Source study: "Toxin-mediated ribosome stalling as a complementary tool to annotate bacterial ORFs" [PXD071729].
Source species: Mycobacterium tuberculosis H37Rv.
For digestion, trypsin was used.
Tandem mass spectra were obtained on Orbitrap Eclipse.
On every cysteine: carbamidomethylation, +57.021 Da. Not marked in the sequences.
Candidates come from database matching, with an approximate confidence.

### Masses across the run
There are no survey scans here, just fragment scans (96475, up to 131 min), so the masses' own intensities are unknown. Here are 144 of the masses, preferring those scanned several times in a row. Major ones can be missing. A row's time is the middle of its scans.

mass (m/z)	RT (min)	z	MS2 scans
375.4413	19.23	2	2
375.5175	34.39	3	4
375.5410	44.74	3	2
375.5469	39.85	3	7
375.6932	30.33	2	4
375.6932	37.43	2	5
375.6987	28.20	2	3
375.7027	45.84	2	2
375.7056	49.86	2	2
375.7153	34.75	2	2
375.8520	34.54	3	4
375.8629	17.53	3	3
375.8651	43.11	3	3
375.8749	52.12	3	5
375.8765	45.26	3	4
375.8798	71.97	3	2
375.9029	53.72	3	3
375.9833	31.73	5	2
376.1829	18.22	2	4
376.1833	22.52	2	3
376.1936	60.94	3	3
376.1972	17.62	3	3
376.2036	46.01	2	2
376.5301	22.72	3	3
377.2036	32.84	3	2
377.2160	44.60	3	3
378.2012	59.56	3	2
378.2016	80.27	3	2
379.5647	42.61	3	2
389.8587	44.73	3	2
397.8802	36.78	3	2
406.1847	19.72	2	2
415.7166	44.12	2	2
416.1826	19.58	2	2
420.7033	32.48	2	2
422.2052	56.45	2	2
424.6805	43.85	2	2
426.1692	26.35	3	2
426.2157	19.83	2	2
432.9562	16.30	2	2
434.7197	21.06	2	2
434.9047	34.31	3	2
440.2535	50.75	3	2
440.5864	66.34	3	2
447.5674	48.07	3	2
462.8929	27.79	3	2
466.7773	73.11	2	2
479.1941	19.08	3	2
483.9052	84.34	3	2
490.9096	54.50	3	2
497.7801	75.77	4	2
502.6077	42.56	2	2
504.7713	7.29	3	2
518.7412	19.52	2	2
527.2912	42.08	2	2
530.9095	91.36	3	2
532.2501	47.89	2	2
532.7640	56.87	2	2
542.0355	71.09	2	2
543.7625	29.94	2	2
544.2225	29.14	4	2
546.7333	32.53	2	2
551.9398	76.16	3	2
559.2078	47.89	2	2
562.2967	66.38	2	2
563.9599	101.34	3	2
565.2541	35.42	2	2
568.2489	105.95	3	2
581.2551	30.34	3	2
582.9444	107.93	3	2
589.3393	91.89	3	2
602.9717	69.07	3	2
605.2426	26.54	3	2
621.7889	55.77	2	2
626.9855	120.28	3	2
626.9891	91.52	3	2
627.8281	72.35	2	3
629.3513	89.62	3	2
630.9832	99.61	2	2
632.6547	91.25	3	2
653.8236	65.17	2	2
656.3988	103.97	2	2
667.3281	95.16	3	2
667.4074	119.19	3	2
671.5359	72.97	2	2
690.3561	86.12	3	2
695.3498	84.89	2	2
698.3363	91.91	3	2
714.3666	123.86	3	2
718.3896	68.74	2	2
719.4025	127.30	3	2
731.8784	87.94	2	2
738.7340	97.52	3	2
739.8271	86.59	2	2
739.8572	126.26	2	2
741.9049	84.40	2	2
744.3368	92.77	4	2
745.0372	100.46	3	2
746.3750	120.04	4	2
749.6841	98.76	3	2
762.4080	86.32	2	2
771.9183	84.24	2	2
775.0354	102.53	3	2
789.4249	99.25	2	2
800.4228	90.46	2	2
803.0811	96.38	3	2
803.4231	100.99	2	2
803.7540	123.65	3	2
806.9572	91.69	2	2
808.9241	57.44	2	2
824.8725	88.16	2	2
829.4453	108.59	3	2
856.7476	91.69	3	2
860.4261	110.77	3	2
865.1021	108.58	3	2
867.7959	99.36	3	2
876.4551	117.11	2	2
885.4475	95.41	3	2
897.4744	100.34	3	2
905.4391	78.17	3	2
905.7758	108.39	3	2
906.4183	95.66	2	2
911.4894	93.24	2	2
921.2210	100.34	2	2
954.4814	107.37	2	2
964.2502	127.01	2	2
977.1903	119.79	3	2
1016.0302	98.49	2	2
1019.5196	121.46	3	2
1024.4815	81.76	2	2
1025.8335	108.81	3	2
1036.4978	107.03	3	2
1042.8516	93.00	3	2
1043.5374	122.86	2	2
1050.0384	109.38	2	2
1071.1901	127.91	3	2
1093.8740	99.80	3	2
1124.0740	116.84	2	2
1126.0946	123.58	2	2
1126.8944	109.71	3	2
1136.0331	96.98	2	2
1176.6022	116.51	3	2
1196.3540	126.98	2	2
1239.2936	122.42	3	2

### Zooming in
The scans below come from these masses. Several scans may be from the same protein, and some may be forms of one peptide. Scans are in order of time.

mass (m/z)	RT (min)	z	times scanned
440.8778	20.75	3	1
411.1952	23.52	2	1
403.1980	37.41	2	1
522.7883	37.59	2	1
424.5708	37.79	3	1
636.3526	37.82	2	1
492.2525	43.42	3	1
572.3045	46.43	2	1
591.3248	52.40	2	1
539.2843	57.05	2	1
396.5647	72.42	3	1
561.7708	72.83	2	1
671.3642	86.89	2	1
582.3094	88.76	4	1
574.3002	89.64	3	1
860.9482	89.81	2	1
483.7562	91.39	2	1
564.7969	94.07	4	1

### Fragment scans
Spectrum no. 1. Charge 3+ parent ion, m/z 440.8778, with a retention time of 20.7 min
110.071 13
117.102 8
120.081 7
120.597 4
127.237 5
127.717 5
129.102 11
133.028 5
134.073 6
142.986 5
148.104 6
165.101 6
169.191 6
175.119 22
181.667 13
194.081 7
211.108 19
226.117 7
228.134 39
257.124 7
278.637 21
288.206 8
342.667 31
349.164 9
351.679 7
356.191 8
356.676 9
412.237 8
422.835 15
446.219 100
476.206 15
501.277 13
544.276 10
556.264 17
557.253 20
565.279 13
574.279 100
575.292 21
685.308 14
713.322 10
Assignments:
- 175.119: y1
- 476.206: y4
- 356.676: y6^2
- 446.219: b4
- 110.071: imm(H)
Peptide matches:
#1 TSKEYHVEGDR (confidence 0.30)
#2 other (confidence 0.70)
Source protein: CRISPR system Cms protein Csm5 (csm5, P9WJF5), if the peptide is right

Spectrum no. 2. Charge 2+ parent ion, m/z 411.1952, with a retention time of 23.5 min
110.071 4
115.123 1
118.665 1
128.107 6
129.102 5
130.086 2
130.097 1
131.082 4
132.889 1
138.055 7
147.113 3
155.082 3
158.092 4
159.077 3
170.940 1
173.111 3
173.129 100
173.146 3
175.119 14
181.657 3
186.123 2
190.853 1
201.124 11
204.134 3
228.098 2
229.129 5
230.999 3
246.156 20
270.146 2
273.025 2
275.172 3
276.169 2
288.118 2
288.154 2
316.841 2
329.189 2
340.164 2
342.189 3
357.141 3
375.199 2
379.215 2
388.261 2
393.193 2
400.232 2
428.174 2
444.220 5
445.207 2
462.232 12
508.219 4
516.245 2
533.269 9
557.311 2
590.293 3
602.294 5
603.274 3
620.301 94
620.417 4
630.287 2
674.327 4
Assignments:
- 175.119: y1
- 246.156: y2
- 393.193: y3
- 508.219: y4
- 158.092: y1-NH3
- 229.129: y2-NH3
- 444.220: y4-CH4SO
- 674.327: y6-H2O
Peptide matches:
#1 EAIDM(ox)AR (confidence 0.90)
Source protein: Ribosomal silencing factor RsfS (rsfS, O86327)
Further peaks fit a co-eluting peptide: SISASEAR (2+, m/z 410.71): b2 201.124, b3 288.154, y3 375.199, y4 462.232, y5 533.269, y6 620.301

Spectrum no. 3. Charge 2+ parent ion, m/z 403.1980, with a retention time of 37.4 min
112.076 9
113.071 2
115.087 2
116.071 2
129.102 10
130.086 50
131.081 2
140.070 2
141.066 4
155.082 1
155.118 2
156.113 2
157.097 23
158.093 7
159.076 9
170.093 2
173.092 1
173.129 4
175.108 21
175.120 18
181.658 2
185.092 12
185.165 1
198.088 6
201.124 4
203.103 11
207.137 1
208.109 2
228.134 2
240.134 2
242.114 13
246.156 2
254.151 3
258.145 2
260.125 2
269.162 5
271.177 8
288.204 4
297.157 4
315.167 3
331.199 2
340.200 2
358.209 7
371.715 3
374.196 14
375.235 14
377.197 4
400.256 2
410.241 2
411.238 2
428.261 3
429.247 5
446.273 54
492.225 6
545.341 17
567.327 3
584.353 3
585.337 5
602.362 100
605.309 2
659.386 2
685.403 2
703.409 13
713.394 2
Relative to scan 2, the neutral mass is about 15.99 Da lighter. The peaks in common include scan 2's y1 and y2. Shifted by that mass: scan 2's y3 to 377.197, y4 to 492.225.
Assignments:
- 175.120: y1
- 246.156: y2
- 377.197: y3
- 492.225: y4
- 605.309: y5
- 158.093: y1-NH3
- 173.092: a2
Peptide matches:
#1 EAIDMAR (confidence 0.90)
Source protein: Ribosomal silencing factor RsfS (rsfS, O86327)

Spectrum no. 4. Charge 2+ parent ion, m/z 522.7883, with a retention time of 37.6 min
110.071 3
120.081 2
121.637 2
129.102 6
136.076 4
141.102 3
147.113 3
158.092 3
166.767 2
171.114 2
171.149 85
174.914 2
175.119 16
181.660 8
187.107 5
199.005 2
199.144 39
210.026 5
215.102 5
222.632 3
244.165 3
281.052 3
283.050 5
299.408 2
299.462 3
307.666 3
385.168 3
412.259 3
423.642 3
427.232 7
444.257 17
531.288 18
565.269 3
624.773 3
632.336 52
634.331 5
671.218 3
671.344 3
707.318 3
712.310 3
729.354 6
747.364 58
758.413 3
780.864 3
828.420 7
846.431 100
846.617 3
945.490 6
Assignments:
- 175.119: y1
- 444.257: y4
- 531.288: y5
- 632.336: y6
- 747.364: y7
- 846.431: y8
- 199.144: b2
- 158.092: y1-NH3
- 427.232: y4-NH3
- 307.666: y6-H2O^2
- 729.354: y7-H2O
- 828.420: y8-H2O
- 171.149: a2
- 187.107: int VD-CO
- 215.102: int VD
Peptide matches:
#1 VVVDTSPTAR (confidence 0.99)
Source protein: CRISPR system Cms protein Csm5 (csm5, P9WJF5)

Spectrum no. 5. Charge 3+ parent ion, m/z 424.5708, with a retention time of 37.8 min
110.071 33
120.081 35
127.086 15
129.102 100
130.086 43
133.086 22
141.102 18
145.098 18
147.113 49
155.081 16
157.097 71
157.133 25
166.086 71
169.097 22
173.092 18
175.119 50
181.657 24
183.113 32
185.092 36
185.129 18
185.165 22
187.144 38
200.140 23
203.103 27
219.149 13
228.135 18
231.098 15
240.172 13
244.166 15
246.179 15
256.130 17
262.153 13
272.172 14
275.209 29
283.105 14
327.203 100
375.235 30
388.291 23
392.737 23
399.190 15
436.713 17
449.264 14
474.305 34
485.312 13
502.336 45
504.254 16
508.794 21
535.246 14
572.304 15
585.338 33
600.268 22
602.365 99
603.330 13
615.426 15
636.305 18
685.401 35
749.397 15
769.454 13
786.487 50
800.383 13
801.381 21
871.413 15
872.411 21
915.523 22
Assignments:
- 147.113: y1
- 275.209: y2
- 388.291: y3
- 502.336: y4
- 615.426: y5
- 786.487: y7
- 915.523: y8
- 508.794: y9^2
- 185.092: b2
- 256.130: b3
- 129.102: y1-H2O
- 130.086: y1-NH3
- 485.312: y4-NH3
- 769.454: y7-NH3
- 449.264: y8-H2O^2
- 157.097: a2
- 228.135: a3
- 399.190: int PATE
Peptide matches:
#1 SPATEGNLNLKK (confidence 0.99)
Source protein: dTDP-4-amino-4,6-dideoxyglucose formyltransferase (Rv3404c, P9WKZ3)

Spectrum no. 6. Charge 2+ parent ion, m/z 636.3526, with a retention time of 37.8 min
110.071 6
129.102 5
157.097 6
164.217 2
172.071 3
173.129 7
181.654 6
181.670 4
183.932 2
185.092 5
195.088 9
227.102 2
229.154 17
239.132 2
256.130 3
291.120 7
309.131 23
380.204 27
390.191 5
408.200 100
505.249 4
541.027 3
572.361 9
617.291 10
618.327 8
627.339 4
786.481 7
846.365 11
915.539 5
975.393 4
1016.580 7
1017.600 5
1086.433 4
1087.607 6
The same neutral mass as scan 5, at another charge and at about the same time. The peaks in common include that scan's b2, b3, y7 and y8.
Assignments:
- 786.481: y7
- 915.539: y8
- 1016.580: y9
- 1087.607: y10
- 185.092: b2
- 256.130: b3
- 129.102: y1-H2O
- 157.097: a2
- 627.339: precursor-H2O^2
Peptide matches:
#1 SPATEGNLNLKK (confidence 0.90)
Source protein: dTDP-4-amino-4,6-dideoxyglucose formyltransferase (Rv3404c, P9WKZ3)

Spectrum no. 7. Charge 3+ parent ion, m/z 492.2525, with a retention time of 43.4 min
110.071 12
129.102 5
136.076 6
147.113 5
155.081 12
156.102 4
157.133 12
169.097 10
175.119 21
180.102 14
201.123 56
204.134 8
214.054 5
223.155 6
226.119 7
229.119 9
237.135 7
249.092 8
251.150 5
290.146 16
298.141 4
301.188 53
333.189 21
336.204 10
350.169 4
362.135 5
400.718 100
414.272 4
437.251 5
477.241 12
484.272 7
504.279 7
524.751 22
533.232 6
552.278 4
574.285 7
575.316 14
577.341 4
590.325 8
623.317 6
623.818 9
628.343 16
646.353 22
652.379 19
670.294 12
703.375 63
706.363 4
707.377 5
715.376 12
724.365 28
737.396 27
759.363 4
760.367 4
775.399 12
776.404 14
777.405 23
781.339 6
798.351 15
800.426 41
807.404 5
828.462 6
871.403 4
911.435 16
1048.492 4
Assignments:
- 175.119: y1
- 290.146: y2
- 533.232: y4
- 670.294: y5
- 798.351: y6
- 911.435: y7
- 1048.492: y8
- 524.751: y8^2
- 574.285: y9^2
- 623.818: y10^2
- 229.119: b2
- 201.123: a2
- 336.204: int VVH
- 110.071: imm(H)
Peptide matches:
#1 DIVVHIQHQDDR (confidence 0.99)
Source protein: Ribosomal silencing factor RsfS (rsfS, O86327)
Further peaks fit a co-eluting peptide: TM(ox)FISGASR (2+, m/z 493.24): b2 249.092, y3 333.189, y5 477.241, y6 590.325, y7 737.396

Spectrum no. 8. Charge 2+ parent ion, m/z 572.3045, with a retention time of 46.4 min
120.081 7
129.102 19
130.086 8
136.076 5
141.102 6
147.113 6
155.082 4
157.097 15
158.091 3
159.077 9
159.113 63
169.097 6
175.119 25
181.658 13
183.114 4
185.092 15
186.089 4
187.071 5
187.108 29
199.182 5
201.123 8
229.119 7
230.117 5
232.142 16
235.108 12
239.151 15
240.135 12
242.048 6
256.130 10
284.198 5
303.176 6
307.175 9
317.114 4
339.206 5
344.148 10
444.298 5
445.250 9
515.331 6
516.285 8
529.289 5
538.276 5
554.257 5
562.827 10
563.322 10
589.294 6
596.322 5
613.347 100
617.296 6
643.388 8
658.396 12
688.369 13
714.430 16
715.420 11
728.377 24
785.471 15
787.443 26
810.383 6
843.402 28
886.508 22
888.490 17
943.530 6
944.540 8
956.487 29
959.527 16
Relative to scan 5, this peptide measures about 128.10 Da lighter. Recurring here: scan 5's b2, b3 and y1. Shifted by that mass: scan 5's y7 to 658.396 (y6 here), y8 to 787.443 (y7 here).
Assignments:
- 147.113: y1
- 658.396: y6
- 787.443: y7
- 888.490: y8
- 959.527: y9
- 185.092: b2
- 256.130: b3
- 129.102: y1-H2O
- 130.086: y1-NH3
- 157.097: a2
Peptide matches:
#1 SPATEGNLNLK (confidence 0.99)
Source protein: dTDP-4-amino-4,6-dideoxyglucose formyltransferase (Rv3404c, P9WKZ3)
Further peaks fit a co-eluting peptide: SVLDDPAAAQR (2+, m/z 571.79): y1 175.119, b2 187.108, y6 613.347, y7 728.377, y8 843.402, y9 956.487

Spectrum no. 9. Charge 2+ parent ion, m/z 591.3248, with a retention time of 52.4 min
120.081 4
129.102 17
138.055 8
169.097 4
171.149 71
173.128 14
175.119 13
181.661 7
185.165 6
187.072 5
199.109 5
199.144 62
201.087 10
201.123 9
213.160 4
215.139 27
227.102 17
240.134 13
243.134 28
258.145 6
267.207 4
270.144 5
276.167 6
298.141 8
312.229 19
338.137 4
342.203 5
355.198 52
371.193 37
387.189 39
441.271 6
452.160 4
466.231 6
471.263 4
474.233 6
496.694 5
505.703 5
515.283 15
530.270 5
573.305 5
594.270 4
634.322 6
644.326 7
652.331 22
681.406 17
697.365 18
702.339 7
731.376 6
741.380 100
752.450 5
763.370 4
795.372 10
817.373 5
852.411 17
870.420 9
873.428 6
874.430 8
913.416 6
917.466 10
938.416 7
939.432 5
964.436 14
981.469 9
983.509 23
Assignments:
- 387.189: y4
- 515.283: y5
- 258.145: y5^2
- 644.326: y6
- 741.380: y7
- 371.193: y7^2
- 870.420: y8
- 983.509: y9
- 199.144: b2
- 312.229: b3
- 441.271: b4
- 201.087: y2-H2O
- 852.411: y8-H2O
- 171.149: a2
- 169.097: int PA
- 185.165: int VL-CO
- 199.109: int EP-CO
- 213.160: int VL
- 215.139: int LE-CO
- 227.102: int EP
- 243.134: int LE
- 298.141: int PAE
- 342.203: int VLE
- 355.198: int PEK
- 652.331: int PEKPAE
Peptide matches:
#1 VVLEPEKPAEA (confidence 0.99)
Source protein: dTDP-4-amino-4,6-dideoxyglucose formyltransferase (Rv3404c, P9WKZ3)

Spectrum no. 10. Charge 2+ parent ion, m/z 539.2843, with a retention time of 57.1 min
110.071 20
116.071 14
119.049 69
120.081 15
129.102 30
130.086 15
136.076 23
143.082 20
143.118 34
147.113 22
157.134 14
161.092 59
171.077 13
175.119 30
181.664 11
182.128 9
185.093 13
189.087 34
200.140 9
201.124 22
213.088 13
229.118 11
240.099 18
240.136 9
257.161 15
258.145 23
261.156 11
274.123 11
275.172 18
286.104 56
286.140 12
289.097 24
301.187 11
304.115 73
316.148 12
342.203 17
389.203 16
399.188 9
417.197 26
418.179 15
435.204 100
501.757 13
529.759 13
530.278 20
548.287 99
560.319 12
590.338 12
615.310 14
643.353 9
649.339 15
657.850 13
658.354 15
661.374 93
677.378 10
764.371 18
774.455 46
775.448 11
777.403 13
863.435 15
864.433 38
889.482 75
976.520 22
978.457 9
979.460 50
Assignments:
- 147.113: y1
- 275.172: y2
- 435.204: y3
- 548.287: y4
- 661.374: y5
- 774.455: y6
- 889.482: y7
- 976.520: y8
- 189.087: b2
- 304.115: b3
- 417.197: b4
- 530.278: b5
- 129.102: y1-H2O
- 130.086: y1-NH3
- 257.161: y2-H2O
- 258.145: y2-NH3
- 418.179: y3-NH3
- 171.077: b2-H2O
- 286.104: b3-H2O
- 399.188: b4-H2O
- 161.092: a2
- 389.203: a4
- 201.124: int DL-CO
- 229.118: int DL
- 274.123: int IC
- 289.097: int CQ
- 316.148: int SDL
- 342.203: int DLL
Peptide matches:
#1 TSDLLICQK (confidence 0.99)
Source protein: CRISPR system Cms protein Csm5 (csm5, P9WJF5)

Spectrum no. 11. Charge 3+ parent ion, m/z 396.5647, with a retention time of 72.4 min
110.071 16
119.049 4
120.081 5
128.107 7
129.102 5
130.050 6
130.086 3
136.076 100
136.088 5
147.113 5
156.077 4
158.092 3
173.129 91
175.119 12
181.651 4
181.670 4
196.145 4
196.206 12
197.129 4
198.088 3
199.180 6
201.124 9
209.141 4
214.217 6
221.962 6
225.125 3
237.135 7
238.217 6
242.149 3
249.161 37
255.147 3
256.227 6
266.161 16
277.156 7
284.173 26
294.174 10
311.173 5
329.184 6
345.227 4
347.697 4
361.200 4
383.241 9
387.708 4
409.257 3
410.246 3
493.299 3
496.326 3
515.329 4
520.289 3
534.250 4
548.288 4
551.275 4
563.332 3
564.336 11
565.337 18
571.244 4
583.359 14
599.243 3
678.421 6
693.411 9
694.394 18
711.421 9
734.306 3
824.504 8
Assignments:
- 147.113: y1
- 284.173: y2
- 383.241: y3
- 496.326: y4
- 583.359: y5
- 711.421: y6
- 824.504: y7
- 201.124: b2
- 129.102: y1-H2O
- 130.086: y1-NH3
- 266.161: y2-H2O
- 693.411: y6-H2O
- 694.394: y6-NH3
- 347.697: y6-NH3^2
- 173.129: a2
- 209.141: int VH-CO
- 237.135: int VH
- 242.149: int LQ
- 249.161: int IY-CO
- 277.156: int IY
- 311.173: int LQS-H2O
- 329.184: int LQS
- 110.071: imm(H)
- 136.076: imm(Y)
Peptide matches:
#1 SIYLQSLVHK (confidence 0.99)
Source protein: CRISPR system Cms protein Csm5 (csm5, P9WJF5)

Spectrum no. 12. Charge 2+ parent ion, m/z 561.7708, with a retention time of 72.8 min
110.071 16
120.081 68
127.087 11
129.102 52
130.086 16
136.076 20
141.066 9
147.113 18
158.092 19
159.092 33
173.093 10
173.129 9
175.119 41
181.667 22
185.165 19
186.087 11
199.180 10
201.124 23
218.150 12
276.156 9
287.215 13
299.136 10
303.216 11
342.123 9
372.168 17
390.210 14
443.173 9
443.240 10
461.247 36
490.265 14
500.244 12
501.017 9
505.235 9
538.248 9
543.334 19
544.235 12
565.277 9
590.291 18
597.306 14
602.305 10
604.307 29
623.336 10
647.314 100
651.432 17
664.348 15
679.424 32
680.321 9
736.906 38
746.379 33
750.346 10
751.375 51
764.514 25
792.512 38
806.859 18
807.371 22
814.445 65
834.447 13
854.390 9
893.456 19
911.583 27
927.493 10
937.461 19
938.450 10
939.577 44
Assignments:
- 175.119: y1
- 390.210: y4
- 505.235: y5
- 604.307: y6
- 751.375: y7
- 937.461: y8
- 186.087: b2
- 372.168: b3
- 158.092: a2
- 120.081: imm(F)
- 159.092: imm(W)
Peptide matches:
#1 NAWFVDASGR (confidence 0.99)
Source protein: dTDP-4-amino-4,6-dideoxyglucose formyltransferase (Rv3404c, P9WKZ3)
Further peaks fit a co-eluting peptide: VIGRPGVIFVGEGSAAR (3+, m/z 562.32): y5 461.247, y6 590.291, y7 647.314, b7 679.424, y8 746.379, b8 792.512, y9 893.456, b9 939.577

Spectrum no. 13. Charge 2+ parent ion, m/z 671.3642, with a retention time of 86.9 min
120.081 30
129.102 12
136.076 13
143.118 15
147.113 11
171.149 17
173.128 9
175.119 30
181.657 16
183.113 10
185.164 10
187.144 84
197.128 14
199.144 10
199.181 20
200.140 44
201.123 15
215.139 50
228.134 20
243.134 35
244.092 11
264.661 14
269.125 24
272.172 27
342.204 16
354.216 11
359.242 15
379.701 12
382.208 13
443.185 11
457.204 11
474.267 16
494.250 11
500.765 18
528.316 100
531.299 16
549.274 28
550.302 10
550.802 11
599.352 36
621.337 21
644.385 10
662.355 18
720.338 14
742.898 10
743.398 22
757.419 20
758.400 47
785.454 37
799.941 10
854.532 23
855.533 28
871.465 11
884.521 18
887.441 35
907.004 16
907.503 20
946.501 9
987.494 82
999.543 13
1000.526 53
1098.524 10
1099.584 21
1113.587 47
Assignments:
- 175.119: y1
- 359.242: y3
- 474.267: y4
- 621.337: y5
- 758.400: y6
- 379.701: y6^2
- 887.441: y7
- 1000.526: y8
- 500.765: y8^2
- 1099.584: y9
- 550.302: y9^2
- 243.134: b2
- 342.204: b3
- 215.139: a2
- 662.355: precursor-H2O^2
- 120.081: imm(F)
- 550.802: y9^2+i
Peptide matches:
#1 ELVLEHFDAIR (confidence 0.99)
Source protein: dTDP-4-amino-4,6-dideoxyglucose formyltransferase (Rv3404c, P9WKZ3)

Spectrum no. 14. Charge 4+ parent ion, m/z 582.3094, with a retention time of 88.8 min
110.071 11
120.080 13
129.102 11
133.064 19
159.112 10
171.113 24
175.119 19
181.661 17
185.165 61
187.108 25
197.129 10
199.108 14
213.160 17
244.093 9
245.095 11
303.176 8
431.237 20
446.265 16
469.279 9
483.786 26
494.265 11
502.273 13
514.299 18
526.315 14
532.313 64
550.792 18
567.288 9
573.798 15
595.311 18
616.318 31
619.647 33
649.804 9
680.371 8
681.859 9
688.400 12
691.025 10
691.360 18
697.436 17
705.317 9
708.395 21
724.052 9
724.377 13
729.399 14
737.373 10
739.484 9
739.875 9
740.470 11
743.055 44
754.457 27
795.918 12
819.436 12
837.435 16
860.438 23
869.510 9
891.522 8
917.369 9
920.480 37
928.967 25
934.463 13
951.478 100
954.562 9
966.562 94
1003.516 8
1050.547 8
Assignments:
- 175.119: y1
- 303.176: y2
- 697.436: y6
- 754.457: y7
- 891.522: y8
- 446.265: y8^2
- 681.859: y12^2
- 795.918: y14^2
- 860.438: y15^2
- 928.967: y16^2
- 619.647: y16^3
- 691.025: y18^3
- 724.052: y19^3
- 743.055: y20^3
- 1003.516: b19-H2O^2
- 129.102: a2
- 110.071: imm(H)
- 691.360: y18^3+i
Peptide matches:
#1 VGVTIHEIDDQLDHGPIIAQR (confidence 0.99)
Source protein: dTDP-4-amino-4,6-dideoxyglucose formyltransferase (Rv3404c, P9WKZ3)
Further peaks fit a co-eluting peptide: TPPELLPELR (2+, m/z 582.84): b2 199.108, y4 514.299, y6 740.470, y7 869.510, y8 966.562

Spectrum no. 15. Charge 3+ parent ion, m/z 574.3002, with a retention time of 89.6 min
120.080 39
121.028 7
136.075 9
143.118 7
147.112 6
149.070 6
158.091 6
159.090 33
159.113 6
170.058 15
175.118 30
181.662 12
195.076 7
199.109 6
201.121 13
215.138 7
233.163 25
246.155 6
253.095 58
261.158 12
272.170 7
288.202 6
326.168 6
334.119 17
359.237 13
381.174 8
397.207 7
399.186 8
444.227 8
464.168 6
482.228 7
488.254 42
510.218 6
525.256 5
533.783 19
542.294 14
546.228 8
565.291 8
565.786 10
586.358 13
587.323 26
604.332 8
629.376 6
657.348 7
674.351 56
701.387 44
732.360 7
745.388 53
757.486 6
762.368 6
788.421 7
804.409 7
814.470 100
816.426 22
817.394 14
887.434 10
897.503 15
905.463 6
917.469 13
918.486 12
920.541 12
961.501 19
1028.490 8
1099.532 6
Assignments:
- 175.118: y1
- 246.155: y2
- 488.254: y4
- 587.323: y5
- 674.351: y6
- 745.388: y7
- 816.426: y8
- 917.469: y9
- 261.158: b2
- 604.332: b5
- 804.409: b7
- 905.463: b8
- 158.091: y1-NH3
- 1099.532: y11-H2O
- 657.348: b6-H2O
- 887.434: b8-H2O
- 233.163: a2
- 120.080: imm(F)
Peptide matches:
#1 FLETLAETAASVNQAR (confidence 0.99)
Source protein: CRISPR system Cms protein Csm5 (csm5, P9WJF5)

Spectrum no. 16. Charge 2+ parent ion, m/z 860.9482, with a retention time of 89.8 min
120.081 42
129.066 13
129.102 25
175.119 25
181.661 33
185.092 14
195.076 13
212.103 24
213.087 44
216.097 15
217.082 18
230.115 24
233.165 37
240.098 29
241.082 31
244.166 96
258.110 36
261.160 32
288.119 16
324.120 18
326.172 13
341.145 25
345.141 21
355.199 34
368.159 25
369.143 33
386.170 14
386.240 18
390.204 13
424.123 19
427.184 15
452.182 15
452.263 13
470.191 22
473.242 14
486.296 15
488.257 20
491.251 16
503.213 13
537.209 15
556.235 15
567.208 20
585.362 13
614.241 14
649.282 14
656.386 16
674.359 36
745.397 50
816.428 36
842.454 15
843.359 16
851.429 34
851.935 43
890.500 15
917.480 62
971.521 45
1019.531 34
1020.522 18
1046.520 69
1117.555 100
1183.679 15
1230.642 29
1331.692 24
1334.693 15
Same neutral mass as scan 15, in a different charge state and at about the same time. The peaks in common include scan 15's b2, y1, y4, y6, y7, y8 and y9.
Assignments:
- 175.119: y1
- 488.257: y4
- 674.359: y6
- 745.397: y7
- 816.428: y8
- 917.480: y9
- 1046.520: y10
- 1117.555: y11
- 1230.642: y12
- 1331.692: y13
- 261.160: b2
- 390.204: b3
- 491.251: b4
- 473.242: b4-H2O
- 233.165: a2
- 851.935: precursor-H2O^2
- 212.103: int AAS-H2O
- 230.115: int AAS
- 120.081: imm(F)
Peptide matches:
#1 FLETLAETAASVNQAR (confidence 0.99)
Source protein: CRISPR system Cms protein Csm5 (csm5, P9WJF5)

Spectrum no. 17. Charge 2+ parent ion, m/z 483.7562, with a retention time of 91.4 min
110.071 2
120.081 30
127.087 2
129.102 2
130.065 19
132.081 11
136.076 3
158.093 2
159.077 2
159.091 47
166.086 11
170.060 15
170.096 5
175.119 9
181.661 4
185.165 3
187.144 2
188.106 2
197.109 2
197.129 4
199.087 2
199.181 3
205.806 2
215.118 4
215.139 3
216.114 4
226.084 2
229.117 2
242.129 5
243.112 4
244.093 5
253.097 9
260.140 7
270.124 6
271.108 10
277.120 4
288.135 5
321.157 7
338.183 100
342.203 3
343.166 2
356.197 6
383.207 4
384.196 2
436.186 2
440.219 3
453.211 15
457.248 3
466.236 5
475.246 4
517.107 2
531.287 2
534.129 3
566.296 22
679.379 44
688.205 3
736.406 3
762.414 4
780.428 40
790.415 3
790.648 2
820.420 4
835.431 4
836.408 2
Assignments:
- 175.119: y1
- 338.183: y2
- 453.211: y3
- 566.296: y4
- 679.379: y5
- 780.428: y6
- 288.135: b2
- 158.093: y1-NH3
- 321.157: y2-NH3
- 436.186: y3-NH3
- 762.414: y6-H2O
- 270.124: b2-H2O
- 383.207: b3-H2O
- 260.140: a2
- 475.246: precursor-NH3^2
- 187.144: int TL-CO
- 197.129: int TL-H2O
- 215.139: int TL
- 342.203: int LLD
- 136.076: imm(Y)
- 159.091: imm(W)
Peptide matches:
#1 WTLLDYR (confidence 0.99)
Source protein: Ribosomal silencing factor RsfS (rsfS, O86327)

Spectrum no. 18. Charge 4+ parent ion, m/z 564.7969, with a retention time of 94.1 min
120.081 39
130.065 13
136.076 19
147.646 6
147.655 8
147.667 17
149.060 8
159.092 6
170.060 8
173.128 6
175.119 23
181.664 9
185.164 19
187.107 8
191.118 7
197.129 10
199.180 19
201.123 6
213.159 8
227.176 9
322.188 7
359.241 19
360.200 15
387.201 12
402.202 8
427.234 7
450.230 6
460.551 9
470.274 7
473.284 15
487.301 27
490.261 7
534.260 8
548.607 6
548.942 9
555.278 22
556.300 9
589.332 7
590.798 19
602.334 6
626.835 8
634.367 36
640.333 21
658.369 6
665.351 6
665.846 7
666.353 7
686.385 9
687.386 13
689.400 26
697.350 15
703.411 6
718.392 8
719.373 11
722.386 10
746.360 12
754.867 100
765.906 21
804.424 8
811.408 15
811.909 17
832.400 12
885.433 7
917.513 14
Assignments:
- 175.119: y1
- 359.241: y3
- 487.301: y4
- 634.367: y5
- 555.278: b10^2
- 590.798: b11^2
- 640.333: b12^2
- 697.350: b13^2
- 754.867: b14^2
- 811.408: b15^2
- 470.274: y4-NH3
- 746.360: b14-NH3^2
- 120.081: imm(F)
- 811.909: b15^2+i
Peptide matches:
#1 SGRPNTRPQDAVNDLFQAIR picked at isotope +1 (confidence 0.90)
Source protein: CRISPR system Cms protein Csm5 (csm5, P9WJF5)

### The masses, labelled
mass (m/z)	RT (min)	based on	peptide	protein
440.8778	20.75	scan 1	TSKEYHVEGDR (only a guess)	csm5, if the peptide is right
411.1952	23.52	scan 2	EAIDM(ox)AR	rsfS
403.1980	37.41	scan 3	EAIDMAR	rsfS
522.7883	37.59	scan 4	VVVDTSPTAR	csm5
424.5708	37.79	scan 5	SPATEGNLNLKK	Rv3404c
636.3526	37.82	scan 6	SPATEGNLNLKK	Rv3404c
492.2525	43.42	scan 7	DIVVHIQHQDDR	rsfS
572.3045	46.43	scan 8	SPATEGNLNLK	Rv3404c
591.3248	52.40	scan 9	VVLEPEKPAEA	Rv3404c
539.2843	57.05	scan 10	TSDLLICQK	csm5
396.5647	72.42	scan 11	SIYLQSLVHK	csm5
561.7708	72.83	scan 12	NAWFVDASGR	Rv3404c
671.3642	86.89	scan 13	ELVLEHFDAIR	Rv3404c
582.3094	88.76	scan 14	VGVTIHEIDDQLDHGPIIAQR	Rv3404c
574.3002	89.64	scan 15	FLETLAETAASVNQAR	csm5
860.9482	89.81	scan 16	FLETLAETAASVNQAR	csm5
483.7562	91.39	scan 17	WTLLDYR	rsfS
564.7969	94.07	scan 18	SGRPNTRPQDAVNDLFQAIR picked at isotope +1	csm5

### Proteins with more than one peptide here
- Scans 2, 3, 7 and 17: 3 peptides of Ribosomal silencing factor RsfS (rsfS, O86327). These scans cover residues 6-12 and 81-99 of its 126 residues.
- Scans 4, 10, 11, 15, 16 and 18: 5 peptides of CRISPR system Cms protein Csm5 (csm5, P9WJF5). These scans cover residues 147-156, 187-206, 215-223, 252-261 and 270-285 of its 375 residues. Scan 1 may belong here too.
- Scans 5, 6, 8, 9, 12, 13 and 14: 6 peptides of dTDP-4-amino-4,6-dideoxyglucose formyltransferase (Rv3404c, P9WKZ3). These scans cover residues 104-124, 147-157, 165-176, 209-218 and 224-234 of its 234 residues.